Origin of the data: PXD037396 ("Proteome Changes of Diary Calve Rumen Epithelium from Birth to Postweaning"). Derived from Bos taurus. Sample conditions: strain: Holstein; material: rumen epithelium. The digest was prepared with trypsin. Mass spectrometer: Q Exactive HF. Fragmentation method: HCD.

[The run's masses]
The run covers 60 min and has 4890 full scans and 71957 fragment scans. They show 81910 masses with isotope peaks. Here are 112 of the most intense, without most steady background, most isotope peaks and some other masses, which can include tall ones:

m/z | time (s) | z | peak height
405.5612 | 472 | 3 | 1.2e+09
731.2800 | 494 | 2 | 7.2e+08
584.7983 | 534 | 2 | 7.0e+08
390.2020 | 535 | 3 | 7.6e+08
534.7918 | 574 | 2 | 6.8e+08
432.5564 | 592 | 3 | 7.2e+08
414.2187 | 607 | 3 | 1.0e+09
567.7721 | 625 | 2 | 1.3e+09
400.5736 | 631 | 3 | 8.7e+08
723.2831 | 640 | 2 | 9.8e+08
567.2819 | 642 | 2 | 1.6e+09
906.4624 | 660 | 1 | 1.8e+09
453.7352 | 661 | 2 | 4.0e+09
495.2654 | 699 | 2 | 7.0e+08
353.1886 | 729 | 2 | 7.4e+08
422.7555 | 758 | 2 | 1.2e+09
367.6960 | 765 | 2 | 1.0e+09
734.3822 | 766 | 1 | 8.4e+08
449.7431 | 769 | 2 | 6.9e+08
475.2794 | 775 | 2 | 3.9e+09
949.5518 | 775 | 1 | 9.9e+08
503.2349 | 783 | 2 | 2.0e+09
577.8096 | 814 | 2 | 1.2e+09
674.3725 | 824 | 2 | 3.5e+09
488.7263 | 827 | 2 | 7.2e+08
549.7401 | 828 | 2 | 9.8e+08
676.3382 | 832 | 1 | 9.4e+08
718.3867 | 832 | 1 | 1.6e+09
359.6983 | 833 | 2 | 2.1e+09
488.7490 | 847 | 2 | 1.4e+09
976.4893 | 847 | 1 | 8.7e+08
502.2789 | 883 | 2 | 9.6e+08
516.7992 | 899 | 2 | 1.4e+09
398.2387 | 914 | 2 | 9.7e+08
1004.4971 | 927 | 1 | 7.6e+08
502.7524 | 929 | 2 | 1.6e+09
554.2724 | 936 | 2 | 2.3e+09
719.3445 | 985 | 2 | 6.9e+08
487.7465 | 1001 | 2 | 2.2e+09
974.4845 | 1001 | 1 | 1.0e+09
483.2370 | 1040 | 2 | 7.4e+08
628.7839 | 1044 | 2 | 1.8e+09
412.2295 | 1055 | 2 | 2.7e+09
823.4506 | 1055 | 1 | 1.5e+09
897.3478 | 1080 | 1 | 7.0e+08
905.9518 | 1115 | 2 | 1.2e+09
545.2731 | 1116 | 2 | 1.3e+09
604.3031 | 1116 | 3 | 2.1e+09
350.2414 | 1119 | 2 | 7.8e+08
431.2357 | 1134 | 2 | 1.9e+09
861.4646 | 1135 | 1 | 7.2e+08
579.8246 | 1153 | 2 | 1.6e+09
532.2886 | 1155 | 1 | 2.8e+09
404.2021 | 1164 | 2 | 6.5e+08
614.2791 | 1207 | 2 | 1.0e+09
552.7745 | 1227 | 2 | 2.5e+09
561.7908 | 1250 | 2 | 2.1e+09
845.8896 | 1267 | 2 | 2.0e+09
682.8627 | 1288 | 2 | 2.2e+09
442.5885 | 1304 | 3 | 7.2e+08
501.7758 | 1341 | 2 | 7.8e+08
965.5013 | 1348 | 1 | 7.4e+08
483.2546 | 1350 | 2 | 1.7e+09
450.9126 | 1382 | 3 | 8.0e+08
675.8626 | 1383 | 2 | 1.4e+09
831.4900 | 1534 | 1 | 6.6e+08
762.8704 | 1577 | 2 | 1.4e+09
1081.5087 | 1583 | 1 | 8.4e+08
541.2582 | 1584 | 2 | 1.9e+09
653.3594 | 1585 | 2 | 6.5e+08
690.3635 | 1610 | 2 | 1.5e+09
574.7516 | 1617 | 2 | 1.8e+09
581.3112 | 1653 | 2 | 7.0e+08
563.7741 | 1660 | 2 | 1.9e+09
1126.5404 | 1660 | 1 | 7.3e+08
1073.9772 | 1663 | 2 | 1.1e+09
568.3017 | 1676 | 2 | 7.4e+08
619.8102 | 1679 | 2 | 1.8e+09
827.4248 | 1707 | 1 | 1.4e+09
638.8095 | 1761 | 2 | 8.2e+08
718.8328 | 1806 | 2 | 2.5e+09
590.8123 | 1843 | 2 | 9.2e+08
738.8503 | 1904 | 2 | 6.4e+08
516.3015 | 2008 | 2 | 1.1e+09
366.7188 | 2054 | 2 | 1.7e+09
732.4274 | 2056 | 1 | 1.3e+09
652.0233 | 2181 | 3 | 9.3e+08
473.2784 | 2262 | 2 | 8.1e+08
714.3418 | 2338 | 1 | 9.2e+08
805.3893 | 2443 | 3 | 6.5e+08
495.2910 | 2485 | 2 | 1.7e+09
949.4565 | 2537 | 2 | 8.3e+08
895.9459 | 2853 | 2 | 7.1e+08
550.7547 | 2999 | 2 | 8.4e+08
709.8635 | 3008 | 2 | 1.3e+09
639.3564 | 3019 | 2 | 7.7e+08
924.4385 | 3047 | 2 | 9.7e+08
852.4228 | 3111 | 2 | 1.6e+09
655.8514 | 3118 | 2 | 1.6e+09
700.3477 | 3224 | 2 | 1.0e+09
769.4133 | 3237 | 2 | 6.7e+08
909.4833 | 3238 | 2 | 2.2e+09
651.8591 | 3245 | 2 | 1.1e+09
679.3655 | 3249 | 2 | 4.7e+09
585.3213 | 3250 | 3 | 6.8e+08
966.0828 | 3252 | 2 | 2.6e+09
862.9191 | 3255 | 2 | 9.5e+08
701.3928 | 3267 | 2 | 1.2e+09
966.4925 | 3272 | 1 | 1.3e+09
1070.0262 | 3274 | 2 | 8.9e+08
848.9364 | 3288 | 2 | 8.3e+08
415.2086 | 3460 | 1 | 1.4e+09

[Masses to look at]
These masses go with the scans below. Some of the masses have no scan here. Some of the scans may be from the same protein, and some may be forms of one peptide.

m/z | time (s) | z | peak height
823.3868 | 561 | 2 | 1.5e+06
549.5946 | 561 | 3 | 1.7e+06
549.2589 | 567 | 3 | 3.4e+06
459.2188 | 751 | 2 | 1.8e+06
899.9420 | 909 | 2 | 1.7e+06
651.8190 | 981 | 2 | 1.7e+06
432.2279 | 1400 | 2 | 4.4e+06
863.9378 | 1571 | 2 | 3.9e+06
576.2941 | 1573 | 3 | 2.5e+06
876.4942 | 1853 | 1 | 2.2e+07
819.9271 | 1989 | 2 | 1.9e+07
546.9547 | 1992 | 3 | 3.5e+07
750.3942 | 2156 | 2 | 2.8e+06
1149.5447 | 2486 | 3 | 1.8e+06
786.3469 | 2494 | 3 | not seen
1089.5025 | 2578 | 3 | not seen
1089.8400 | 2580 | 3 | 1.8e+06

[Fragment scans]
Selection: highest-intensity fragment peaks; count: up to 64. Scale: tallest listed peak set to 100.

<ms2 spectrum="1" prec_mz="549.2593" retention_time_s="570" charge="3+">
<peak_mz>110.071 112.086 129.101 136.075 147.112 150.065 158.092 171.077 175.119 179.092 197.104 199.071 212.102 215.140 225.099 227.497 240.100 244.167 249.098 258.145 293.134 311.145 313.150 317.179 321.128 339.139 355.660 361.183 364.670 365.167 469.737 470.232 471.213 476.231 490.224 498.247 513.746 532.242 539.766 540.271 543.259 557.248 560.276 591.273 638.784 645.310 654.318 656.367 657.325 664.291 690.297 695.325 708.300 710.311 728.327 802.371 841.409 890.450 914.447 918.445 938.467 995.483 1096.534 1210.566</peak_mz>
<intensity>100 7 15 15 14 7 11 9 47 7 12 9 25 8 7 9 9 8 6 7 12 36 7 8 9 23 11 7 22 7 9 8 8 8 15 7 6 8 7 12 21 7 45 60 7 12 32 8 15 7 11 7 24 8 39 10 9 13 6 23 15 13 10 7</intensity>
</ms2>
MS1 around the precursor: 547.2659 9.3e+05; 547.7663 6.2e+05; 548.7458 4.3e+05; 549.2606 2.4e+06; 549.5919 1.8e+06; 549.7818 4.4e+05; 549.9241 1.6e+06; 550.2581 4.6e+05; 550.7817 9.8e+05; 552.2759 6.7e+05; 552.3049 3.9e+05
Candidate sequences:
- GGSHPNTGPLHTEADR [0.99]
From: Pleckstrin homology domain containing A5 (PLEKHA5, A0A3Q1MKS3)
Marked peaks:
175.119	y1 +R
361.183	y3 +AD
490.224	y4 +E
591.273	y5 +T
728.327	y6 +H
364.670	y6(2+)
841.409	y7 +L
938.467	y8 +P
469.737	y8(2+)
995.483	y9 +G
498.247	y9(2+)
1096.534	y10 +T
1210.566	y11 +N
654.318	y12(2+) +P
339.139	b4
708.300	b8
918.445	b10 +PL
158.092	y1-17
710.311	y6-18
355.660	y6-18(2+)
539.766	y10-18(2+)
645.310	y12-18(2+)
321.128	b4-18
690.297	b8-18
311.145	a4
890.450	a10
543.259	parent-18(3+)
197.104	internal SH-28
212.102	internal PN
225.099	internal SH
313.150	internal PNT
110.071	Imm-H
112.086	Imm-R-17

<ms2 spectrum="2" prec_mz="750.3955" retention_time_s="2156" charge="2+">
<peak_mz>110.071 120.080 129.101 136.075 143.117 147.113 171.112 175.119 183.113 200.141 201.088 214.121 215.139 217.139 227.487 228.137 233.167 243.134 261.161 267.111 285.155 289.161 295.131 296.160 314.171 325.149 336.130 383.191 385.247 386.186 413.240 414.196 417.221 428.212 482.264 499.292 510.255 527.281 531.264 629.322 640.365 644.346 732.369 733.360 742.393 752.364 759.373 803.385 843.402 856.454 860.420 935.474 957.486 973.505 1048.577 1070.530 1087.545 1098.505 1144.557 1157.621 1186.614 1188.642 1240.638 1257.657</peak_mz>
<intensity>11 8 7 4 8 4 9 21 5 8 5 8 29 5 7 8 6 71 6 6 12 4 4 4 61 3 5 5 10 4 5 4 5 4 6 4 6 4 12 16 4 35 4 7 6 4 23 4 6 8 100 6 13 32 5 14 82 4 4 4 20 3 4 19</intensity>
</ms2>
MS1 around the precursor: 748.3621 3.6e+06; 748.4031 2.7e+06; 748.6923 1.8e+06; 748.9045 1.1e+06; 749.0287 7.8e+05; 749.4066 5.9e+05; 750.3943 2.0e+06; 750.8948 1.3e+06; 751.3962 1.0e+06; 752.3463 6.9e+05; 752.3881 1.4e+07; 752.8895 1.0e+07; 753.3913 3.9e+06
Candidate sequences:
- LEAVNITDLNQNR [0.99]
From: Interleukin-1 receptor antagonist protein (IL1RN, O77482)
Marked peaks:
175.119	y1 +R
289.161	y2 +N
417.221	y3 +Q
531.264	y4 +N
644.346	y5 +L
759.373	y6 +D
860.420	y7 +T
973.505	y8 +I
1087.545	y9 +N
1186.614	y10 +V
1257.657	y11 +A
629.322	y11(2+)
243.134	b2 +LE
314.171	b3 +A
413.240	b4 +V
527.281	b5 +N
640.365	b6 +I
843.402	y7-17
1070.530	y9-17
1240.638	y11-17
296.160	b3-18
510.255	b5-17
215.139	a2
385.247	a4
143.117	internal AV-28
171.112	internal AV
201.088	internal EA
285.155	internal AVN
414.196	internal EAVN

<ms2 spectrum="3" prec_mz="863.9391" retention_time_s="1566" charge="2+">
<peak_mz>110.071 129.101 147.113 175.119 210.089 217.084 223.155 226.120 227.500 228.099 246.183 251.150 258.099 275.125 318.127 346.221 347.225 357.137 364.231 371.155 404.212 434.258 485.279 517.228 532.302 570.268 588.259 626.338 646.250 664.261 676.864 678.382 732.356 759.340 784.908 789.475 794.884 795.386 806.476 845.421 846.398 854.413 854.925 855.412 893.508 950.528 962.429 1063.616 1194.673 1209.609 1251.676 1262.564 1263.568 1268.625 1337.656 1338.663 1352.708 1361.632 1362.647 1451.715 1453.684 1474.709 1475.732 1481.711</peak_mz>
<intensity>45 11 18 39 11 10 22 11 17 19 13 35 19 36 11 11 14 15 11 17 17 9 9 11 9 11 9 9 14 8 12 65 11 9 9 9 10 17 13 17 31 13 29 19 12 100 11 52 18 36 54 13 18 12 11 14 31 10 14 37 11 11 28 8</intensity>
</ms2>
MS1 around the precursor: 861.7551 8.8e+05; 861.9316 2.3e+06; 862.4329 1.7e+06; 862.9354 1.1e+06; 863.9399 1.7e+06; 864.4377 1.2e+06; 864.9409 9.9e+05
Candidate sequences:
- GTSETGMIGSKPFSTVK [0.99]
From: Pleckstrin homology domain containing A5 (PLEKHA5, A0A3Q1MKS3)
Marked peaks:
147.113	y1 +K
246.183	y2 +V
347.225	y3 +T
434.258	y4 +S
678.382	y6 +PF
806.476	y7 +K
893.508	y8 +S
950.528	y9 +G
1063.616	y10 +I
532.302	y10(2+)
1194.673	y11 +M
1251.676	y12 +G
626.338	y12(2+)
1352.708	y13 +T
676.864	y13(2+)
784.908	y15(2+) +SE
664.261	b7
1481.711	b15
129.101	y1-18
228.099	b3-18
357.137	b4-18
646.250	b7-18
759.340	b8-18
1362.647	b14-18
732.356	b15-18(2+)
854.925	parent-18(2+)
855.412	parent-17(2+)
217.084	internal SE
318.127	internal TSE

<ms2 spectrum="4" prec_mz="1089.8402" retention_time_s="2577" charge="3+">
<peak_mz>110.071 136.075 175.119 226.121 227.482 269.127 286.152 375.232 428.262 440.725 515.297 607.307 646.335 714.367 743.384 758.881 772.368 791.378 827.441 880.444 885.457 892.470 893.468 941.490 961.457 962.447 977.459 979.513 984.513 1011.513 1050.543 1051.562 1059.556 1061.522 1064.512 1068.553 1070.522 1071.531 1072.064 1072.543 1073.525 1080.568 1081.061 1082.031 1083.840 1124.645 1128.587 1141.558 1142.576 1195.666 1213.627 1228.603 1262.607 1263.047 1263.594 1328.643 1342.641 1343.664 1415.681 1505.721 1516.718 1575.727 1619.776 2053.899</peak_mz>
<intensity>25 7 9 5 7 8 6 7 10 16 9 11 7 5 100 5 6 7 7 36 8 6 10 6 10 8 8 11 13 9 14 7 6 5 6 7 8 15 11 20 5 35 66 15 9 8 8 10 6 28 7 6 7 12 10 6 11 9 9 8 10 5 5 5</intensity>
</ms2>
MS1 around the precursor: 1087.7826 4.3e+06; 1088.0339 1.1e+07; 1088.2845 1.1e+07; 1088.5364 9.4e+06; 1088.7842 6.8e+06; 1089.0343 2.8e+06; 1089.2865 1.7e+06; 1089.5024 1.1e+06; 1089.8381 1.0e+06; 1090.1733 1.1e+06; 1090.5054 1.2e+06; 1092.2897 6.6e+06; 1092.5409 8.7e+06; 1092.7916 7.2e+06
Candidate sequences:
- ERPISMINEASNYNMTSDYAVHPMSPVGR selected as M+1 [0.98]
From: Pleckstrin homology domain containing A5 (PLEKHA5, A0A3Q1MKS3)
Marked peaks:
175.119	y1 +R
428.262	y4 +PVG
515.297	y5 +S
646.335	y6 +M
743.384	y7 +P
880.444	y8 +H
440.725	y8(2+)
979.513	y9 +V
1050.543	y10 +A
1213.627	y11 +Y
607.307	y11(2+)
1328.643	y12 +D
1415.681	y13 +S
1516.718	y14 +T
286.152	b2 +ER
714.367	b6
827.441	b7 +I
941.490	b8 +N
1070.522	b9 +E
1141.558	b10 +A
1228.603	b11 +S
1342.641	b12 +N
1505.721	b13 +Y
1619.776	b14 +N
2053.899	b18
269.127	b2-17
1083.840	parent-17(3+)
110.071	Imm-H
136.075	Imm-Y
1071.531	b9+i
1072.543	b9+2i

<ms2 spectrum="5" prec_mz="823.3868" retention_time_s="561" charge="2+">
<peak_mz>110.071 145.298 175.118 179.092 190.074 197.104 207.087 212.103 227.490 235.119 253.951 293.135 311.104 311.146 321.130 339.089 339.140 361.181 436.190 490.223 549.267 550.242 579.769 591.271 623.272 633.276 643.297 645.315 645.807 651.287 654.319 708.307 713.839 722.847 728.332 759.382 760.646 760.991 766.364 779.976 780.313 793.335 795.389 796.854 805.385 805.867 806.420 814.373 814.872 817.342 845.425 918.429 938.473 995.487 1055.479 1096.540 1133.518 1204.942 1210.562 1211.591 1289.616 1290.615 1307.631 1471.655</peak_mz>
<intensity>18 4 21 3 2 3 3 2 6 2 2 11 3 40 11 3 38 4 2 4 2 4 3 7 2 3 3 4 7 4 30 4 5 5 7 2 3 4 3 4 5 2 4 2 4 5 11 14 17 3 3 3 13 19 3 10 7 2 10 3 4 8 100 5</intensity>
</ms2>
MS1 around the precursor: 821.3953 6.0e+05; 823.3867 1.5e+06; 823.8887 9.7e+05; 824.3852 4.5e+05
The same neutral mass as scan 1, at another charge and at about the same time. Recurring here: that scan's y3, y4, y5, y6, y8, y9, y10 and y12(2+).
Candidate sequences:
- GGSHPNTGPLHTEADR [0.99]
From: Pleckstrin homology domain containing A5 (PLEKHA5, A0A3Q1MKS3)
Marked peaks:
175.118	y1 +R
361.181	y3 +AD
490.223	y4 +E
591.271	y5 +T
728.332	y6 +H
938.473	y8 +PL
995.487	y9 +G
1096.540	y10 +T
1307.631	y12 +PN
654.319	y12(2+)
722.847	y13(2+) +H
766.364	y14(2+) +S
339.140	b4
436.190	b5 +P
651.287	b7 +NT
708.307	b8 +G
918.429	b10 +PL
643.297	b13(2+) +HTE
1471.655	b15 +AD
1289.616	y12-18
1290.615	y12-17
645.315	y12-18(2+)
645.807	y12-17(2+)
713.839	y13-18(2+)
321.130	b4-18
633.276	b7-18
311.146	a4
814.373	parent-18(2+)
814.872	parent-17(2+)
212.103	internal PN
235.119	internal HP
110.071	Imm-H

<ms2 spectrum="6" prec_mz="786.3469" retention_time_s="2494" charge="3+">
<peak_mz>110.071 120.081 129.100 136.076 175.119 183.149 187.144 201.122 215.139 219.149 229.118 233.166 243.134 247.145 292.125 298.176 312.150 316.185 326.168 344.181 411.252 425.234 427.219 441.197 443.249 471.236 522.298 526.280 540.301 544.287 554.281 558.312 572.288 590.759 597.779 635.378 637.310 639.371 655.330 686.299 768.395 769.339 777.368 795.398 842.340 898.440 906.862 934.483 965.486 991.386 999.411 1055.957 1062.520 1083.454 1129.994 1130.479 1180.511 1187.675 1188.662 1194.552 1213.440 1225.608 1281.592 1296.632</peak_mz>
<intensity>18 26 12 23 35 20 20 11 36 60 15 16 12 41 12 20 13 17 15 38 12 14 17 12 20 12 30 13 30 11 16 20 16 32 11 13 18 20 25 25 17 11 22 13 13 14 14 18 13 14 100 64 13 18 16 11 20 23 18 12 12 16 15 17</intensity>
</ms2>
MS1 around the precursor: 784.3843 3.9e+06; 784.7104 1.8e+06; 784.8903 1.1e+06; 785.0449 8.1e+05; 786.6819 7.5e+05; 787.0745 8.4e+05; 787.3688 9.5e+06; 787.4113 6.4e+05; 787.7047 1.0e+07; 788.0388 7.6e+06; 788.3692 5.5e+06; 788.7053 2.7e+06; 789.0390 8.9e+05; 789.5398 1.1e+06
Candidate sequences:
- VFIGQEC[+57.0215]IGGC[+57.0215]TDLVNMHER plus a sodium ion in place of a proton (+21.982 Da), site not determined [0.40]
From: Glutaredoxin-1 (GLRX, P10575), if the peptide is right
Marked peaks:
175.119	y1 +R
686.299	y5
898.440	y7 +LV
842.340	y14(2+)
906.862	y15(2+) +E
999.411	y17(2+) +GQ
1055.957	y18(2+) +I
247.145	b2 +VF
1083.454	b19-17(2+)
219.149	a2
110.071	Imm-H
120.081	Imm-F

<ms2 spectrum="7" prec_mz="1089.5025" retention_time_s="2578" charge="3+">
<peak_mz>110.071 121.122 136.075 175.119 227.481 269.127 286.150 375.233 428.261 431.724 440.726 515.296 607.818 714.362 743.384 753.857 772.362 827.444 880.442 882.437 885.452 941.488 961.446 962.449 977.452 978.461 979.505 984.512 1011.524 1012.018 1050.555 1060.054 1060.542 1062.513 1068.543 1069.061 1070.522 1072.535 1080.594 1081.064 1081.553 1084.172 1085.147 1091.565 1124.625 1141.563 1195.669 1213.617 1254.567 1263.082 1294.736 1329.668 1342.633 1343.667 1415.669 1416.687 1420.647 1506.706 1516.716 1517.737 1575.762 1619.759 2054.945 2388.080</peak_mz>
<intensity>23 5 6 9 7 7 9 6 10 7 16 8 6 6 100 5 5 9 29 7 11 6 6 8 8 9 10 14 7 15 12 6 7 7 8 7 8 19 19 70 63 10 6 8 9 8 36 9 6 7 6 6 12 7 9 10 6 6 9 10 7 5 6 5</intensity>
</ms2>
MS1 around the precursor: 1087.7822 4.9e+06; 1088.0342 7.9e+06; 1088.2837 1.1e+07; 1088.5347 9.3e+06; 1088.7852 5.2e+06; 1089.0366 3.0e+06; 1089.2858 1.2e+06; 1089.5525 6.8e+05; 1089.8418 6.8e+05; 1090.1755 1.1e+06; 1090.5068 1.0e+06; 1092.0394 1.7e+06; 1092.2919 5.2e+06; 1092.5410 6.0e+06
Candidate sequences:
- ERPISMINEASNYNMTSDYAVHPMSPVGR [0.99]
From: Pleckstrin homology domain containing A5 (PLEKHA5, A0A3Q1MKS3)
Marked peaks:
175.119	y1 +R
428.261	y4 +PVG
515.296	y5 +S
743.384	y7 +PM
880.442	y8 +H
440.726	y8(2+)
979.505	y9 +V
1050.555	y10 +A
1213.617	y11 +Y
1415.669	y13 +SD
1516.716	y14 +T
286.150	b2 +ER
714.362	b6
827.444	b7 +I
941.488	b8 +N
1070.522	b9 +E
1141.563	b10 +A
1342.633	b12 +SN
1619.759	b14 +YN
431.724	y8-18(2+)
269.127	b2-17
110.071	Imm-H
136.075	Imm-Y

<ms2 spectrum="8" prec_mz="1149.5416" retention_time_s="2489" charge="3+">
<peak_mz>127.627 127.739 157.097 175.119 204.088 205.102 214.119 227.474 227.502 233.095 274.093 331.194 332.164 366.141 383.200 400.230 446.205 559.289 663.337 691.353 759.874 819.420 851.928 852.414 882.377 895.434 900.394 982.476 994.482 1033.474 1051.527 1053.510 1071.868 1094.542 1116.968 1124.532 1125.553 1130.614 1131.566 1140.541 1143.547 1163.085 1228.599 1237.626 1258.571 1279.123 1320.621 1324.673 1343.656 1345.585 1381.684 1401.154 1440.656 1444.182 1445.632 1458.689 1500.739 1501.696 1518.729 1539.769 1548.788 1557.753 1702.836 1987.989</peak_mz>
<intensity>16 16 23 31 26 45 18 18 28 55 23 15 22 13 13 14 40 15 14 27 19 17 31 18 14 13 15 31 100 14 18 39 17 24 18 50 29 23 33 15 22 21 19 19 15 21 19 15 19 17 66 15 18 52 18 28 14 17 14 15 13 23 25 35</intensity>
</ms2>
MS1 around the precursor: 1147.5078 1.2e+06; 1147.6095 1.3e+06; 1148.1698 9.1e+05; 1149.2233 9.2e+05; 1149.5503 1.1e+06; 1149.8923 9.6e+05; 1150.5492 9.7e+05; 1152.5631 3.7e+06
Candidate sequences:
- TMVNISDQTMHSIPTSPSHGSIAAYQGFSPQR selected as M+1 [0.99]
From: Pleckstrin homology domain containing A5 (PLEKHA5, A0A3Q1MKS3)
Marked peaks:
175.119	y1 +R
400.230	y3 +PQ
691.353	y6 +GFS
819.420	y7 +Q
982.476	y8 +Y
1053.510	y9 +A
1124.532	y10 +A
1237.626	y11 +I
1324.673	y12 +S
1381.684	y13 +G
1518.729	y14 +H
759.874	y14(2+)
1702.836	y16 +PS
851.928	y16(2+)
895.434	y17(2+) +S
1987.989	y19 +PT
994.482	y19(2+)
1094.542	y21(2+) +SI
1163.085	y22(2+) +H
1228.599	y23(2+) +M
1279.123	y24(2+) +T
1444.182	y27(2+) +SDQ
1500.739	y28(2+) +I
1557.753	y29(2+) +N
233.095	b2 +TM
332.164	b3 +V
446.205	b4 +N
559.289	b5 +I
1258.571	b11
1345.585	b12 +S
1458.689	b13 +I
383.200	y3-17
1501.696	y14-17
1440.656	b13-18
205.102	a2
1143.547	parent-17(3+)
214.119	internal VN

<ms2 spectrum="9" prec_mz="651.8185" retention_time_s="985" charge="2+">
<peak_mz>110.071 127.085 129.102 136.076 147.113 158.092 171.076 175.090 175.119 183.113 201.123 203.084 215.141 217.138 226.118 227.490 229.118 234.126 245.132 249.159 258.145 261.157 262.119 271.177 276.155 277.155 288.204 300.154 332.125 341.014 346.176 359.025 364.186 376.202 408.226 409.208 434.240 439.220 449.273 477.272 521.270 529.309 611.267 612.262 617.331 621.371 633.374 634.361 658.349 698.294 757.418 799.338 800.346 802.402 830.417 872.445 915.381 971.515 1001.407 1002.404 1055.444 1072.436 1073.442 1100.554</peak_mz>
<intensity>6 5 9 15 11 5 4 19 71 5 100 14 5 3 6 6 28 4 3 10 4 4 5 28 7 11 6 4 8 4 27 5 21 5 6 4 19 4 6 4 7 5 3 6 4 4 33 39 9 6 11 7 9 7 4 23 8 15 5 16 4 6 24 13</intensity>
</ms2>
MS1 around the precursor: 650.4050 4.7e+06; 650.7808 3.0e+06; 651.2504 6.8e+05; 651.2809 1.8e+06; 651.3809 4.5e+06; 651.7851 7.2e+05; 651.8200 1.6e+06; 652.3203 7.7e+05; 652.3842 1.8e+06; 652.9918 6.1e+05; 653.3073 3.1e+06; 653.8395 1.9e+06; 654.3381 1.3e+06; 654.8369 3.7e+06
Candidate sequences:
- AMEVDVEERPK [0.99]
From: Nucleolar protein 16 (NOP16, Q5E996)
Marked peaks:
147.113	y1 +K
529.309	y4 +ERP
658.349	y5 +E
757.418	y6 +V
872.445	y7 +D
971.515	y8 +V
1100.554	y9 +E
203.084	b2 +AM
332.125	b3 +E
129.102	y1-18
175.090	a2
Likely also present: DIASDTSGDYEK/2 at m/z 650.78, with b2 229.118, y2 276.155, b3 300.154, y3 439.220, y5 611.267, y6 698.294, y9 1001.407, y10 1072.436

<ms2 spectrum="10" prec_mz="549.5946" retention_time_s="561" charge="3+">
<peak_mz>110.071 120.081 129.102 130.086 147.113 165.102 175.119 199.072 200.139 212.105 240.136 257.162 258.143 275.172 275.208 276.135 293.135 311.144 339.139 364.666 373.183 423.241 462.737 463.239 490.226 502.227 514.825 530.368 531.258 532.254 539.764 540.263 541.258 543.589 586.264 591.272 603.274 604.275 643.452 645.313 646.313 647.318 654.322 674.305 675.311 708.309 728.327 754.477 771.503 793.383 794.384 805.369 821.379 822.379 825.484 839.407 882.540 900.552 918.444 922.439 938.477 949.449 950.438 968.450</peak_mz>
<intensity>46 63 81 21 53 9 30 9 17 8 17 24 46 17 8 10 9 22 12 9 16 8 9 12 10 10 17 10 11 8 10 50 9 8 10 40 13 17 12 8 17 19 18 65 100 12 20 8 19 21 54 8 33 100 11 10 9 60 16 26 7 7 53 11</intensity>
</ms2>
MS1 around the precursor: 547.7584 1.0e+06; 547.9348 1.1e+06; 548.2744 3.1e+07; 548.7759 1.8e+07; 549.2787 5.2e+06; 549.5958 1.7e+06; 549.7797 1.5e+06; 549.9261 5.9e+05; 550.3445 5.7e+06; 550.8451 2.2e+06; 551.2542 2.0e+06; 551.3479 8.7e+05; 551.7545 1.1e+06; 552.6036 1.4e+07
Candidate sequences:
- GGSHPNTGPLHTEADR selected as M+1 [0.90]
From: Pleckstrin homology domain containing A5 (PLEKHA5, A0A3Q1MKS3)
Marked peaks:
175.119	y1 +R
490.226	y4 +EAD
591.272	y5 +T
728.327	y6 +H
364.666	y6(2+)
938.477	y8 +PL
654.322	y12(2+)
339.139	b4
708.309	b8
805.369	b9 +P
918.444	b10 +L
539.764	y10-18(2+)
540.263	y10-17(2+)
645.313	y12-18(2+)
311.144	a4
543.589	parent-17(3+)
110.071	Imm-H

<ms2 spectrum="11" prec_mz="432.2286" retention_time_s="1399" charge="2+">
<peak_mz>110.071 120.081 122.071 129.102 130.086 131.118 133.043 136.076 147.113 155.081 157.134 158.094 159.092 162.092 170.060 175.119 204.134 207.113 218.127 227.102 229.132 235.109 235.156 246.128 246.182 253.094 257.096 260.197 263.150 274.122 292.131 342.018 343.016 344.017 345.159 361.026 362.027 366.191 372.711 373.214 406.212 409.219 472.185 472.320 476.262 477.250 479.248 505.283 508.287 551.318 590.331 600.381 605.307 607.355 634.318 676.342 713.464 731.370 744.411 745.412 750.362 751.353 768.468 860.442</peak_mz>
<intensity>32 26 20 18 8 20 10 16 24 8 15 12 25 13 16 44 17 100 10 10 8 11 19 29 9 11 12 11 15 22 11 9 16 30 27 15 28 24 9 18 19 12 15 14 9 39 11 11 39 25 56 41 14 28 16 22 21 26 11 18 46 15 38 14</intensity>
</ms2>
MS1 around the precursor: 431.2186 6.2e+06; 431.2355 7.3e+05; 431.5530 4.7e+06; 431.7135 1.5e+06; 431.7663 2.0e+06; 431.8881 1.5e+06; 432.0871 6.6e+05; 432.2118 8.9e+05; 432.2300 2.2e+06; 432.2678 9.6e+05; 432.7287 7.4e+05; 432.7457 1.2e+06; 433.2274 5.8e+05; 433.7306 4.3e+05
Candidate sequences:
- LC[+57.0215]LAC[+57.0215]VK [0.99]
From: Interleukin-1 receptor antagonist protein (IL1RN, O77482)
Marked peaks:
147.113	y1 +K
246.182	y2 +V
406.212	y3 +C[+57.0215]
477.250	y4 +A
590.331	y5 +L
750.362	y6 +C[+57.0215]
274.122	b2 +LC[+57.0215]
129.102	y1-18
130.086	y1-17
246.128	a2
133.043	Imm-C(cam)
Likely also present: SFTPDHVVYAR/3 at m/z 431.22, with y1 175.119, b2 235.109, y3 409.219, y4 508.287, y5 607.355, y6 744.411

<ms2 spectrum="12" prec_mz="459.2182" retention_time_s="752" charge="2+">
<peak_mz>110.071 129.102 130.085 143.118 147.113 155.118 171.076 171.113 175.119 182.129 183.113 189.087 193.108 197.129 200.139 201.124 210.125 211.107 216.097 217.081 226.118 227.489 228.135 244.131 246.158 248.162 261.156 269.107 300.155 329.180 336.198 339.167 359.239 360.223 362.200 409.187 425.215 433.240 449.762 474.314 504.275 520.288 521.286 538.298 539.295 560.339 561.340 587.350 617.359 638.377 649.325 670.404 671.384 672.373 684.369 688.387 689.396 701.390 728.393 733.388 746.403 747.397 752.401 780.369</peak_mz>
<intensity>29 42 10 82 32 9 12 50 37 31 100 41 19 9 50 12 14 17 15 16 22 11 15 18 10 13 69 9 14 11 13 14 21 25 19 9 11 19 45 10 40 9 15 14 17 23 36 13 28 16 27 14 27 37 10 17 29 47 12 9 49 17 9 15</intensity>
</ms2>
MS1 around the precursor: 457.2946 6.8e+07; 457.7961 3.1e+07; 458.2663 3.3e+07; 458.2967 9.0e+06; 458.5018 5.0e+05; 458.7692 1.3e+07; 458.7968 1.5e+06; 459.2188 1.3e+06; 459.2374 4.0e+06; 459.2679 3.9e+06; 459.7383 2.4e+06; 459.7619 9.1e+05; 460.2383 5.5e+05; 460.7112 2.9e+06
Candidate sequences:
- HMYVPDR [0.85]
From: Pleckstrin homology domain containing A5 (PLEKHA5, A0A3Q1MKS3)
Marked peaks:
175.119	y1 +R
649.325	y5
780.369	y6 +M
269.107	b2 +HM
110.071	Imm-H

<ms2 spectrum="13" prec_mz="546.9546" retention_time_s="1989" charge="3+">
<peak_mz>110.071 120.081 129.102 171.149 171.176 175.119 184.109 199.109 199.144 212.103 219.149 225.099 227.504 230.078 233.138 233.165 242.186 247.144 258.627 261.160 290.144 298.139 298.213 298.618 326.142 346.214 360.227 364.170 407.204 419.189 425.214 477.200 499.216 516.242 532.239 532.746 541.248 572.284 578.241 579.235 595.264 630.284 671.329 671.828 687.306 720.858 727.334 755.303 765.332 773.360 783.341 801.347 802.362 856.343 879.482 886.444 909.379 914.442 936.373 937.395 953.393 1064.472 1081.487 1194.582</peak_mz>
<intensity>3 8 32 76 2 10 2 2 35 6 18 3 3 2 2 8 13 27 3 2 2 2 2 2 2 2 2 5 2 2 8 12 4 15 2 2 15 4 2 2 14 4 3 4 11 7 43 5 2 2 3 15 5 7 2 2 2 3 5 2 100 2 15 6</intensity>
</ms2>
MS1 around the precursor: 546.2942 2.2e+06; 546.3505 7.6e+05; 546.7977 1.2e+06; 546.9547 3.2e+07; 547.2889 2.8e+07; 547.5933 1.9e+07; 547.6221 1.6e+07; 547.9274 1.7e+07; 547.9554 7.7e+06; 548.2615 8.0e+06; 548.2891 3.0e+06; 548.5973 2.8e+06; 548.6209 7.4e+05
Candidate sequences:
- VVVFIKPTC[+57.0215]PYC[+57.0215]R [0.99]
From: Glutaredoxin-1 (GLRX, P10575)
Marked peaks:
175.119	y1 +R
595.264	y4 +PYC[+57.0215]
298.139	y4(2+)
755.303	y5 +C[+57.0215]
856.343	y6 +T
953.393	y7 +P
477.200	y7(2+)
1081.487	y8 +K
541.248	y8(2+)
1194.582	y9 +I
671.329	y10(2+) +F
720.858	y11(2+) +V
199.144	b2 +VV
298.213	b3 +V
578.241	y4-17
936.373	y7-17
1064.472	y8-17
532.239	y8-18(2+)
171.149	a2
199.109	internal PT
219.149	internal VF-28
233.165	internal FI-28
242.186	internal IK
247.144	internal VF
261.160	internal FI
346.214	internal VVF
360.227	internal VFI
120.081	Imm-F
671.828	y10(2+)+i
Likely also present: HSTVFDNLPNPEDR/3 at m/z 547.59, with b2 225.099, y2 290.144, y3 419.189, b4 425.214, y4 516.242, b5 572.284, y5 630.284, b6 687.306, y6 727.334, b7 801.347

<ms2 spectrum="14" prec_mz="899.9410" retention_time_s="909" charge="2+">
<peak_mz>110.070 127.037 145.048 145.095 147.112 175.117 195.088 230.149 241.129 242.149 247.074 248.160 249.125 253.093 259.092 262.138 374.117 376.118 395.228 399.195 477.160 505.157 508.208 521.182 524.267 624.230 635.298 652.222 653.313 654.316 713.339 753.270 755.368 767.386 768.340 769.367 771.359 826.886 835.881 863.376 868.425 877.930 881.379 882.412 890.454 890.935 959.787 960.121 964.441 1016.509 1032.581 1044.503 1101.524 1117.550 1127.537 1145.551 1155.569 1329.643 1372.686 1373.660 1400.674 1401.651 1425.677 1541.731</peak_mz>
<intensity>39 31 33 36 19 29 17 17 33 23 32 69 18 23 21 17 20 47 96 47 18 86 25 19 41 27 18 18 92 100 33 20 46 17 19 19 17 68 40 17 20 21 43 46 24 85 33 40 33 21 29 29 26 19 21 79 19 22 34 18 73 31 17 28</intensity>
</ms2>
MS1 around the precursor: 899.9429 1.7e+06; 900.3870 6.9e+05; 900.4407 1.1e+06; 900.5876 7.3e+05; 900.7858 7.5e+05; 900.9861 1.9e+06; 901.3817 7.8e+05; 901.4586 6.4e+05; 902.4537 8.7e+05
Candidate sequences:
- TRPESIC[+57.0215]SITPSAHDK [0.90]
From: Pleckstrin homology domain containing A5 (PLEKHA5, A0A3Q1MKS3)
Marked peaks:
147.112	y1 +K
262.138	y2 +D
399.195	y3 +H
654.316	y6 +PSA
755.368	y7 +T
1541.731	y14
771.359	y14(2+)
1044.503	b9
1145.551	b10 +T
1329.643	b12 +PS
1400.674	b13 +A
769.367	b14(2+) +H
826.886	b15(2+) +D
241.129	b2-17
1127.537	b10-18
1016.509	a9
1372.686	a13
890.935	parent-18(2+)
508.208	internal PSAHD
110.070	Imm-H

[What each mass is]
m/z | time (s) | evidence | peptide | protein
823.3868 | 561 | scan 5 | GGSHPNTGPLHTEADR | PLEKHA5
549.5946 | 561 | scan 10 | GGSHPNTGPLHTEADR selected as M+1 | PLEKHA5
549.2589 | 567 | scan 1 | GGSHPNTGPLHTEADR | PLEKHA5
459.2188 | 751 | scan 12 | HMYVPDR | PLEKHA5
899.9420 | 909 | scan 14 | TRPESIC[+57.0215]SITPSAHDK | PLEKHA5
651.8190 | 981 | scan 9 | AMEVDVEERPK | NOP16
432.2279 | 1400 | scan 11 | LC[+57.0215]LAC[+57.0215]VK | IL1RN
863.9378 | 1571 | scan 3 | GTSETGMIGSKPFSTVK | PLEKHA5
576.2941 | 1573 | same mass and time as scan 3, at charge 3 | GTSETGMIGSKPFSTVK | PLEKHA5
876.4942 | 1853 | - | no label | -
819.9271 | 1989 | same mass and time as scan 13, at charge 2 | VVVFIKPTC[+57.0215]PYC[+57.0215]R | GLRX
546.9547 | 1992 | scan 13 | VVVFIKPTC[+57.0215]PYC[+57.0215]R | GLRX
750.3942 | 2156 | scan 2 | LEAVNITDLNQNR | IL1RN
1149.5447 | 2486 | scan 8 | TMVNISDQTMHSIPTSPSHGSIAAYQGFSPQR selected as M+1 | PLEKHA5
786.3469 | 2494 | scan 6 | VFIGQEC[+57.0215]IGGC[+57.0215]TDLVNMHER with a sodium ion in place of a proton (+21.982 Da) (unlocalised) (only a guess) | GLRX, if the peptide is right
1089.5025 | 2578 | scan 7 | ERPISMINEASNYNMTSDYAVHPMSPVGR | PLEKHA5
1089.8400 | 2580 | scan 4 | ERPISMINEASNYNMTSDYAVHPMSPVGR selected as M+1 | PLEKHA5

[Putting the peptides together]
- Scans 1, 3, 4, 5, 7, 8, 10, 12 and 14: 6 peptides of Pleckstrin homology domain containing A5 (PLEKHA5, A0A3Q1MKS3). These scans cover residues 8-36, 280-295, 359-374, 421-452, 508-514 and 700-716 of its 1037 residues.
- Scans 2 and 11: 2 peptides of Interleukin-1 receptor antagonist protein (IL1RN, O77482). These scans cover residues 88-94 and 103-115 of its 174 residues.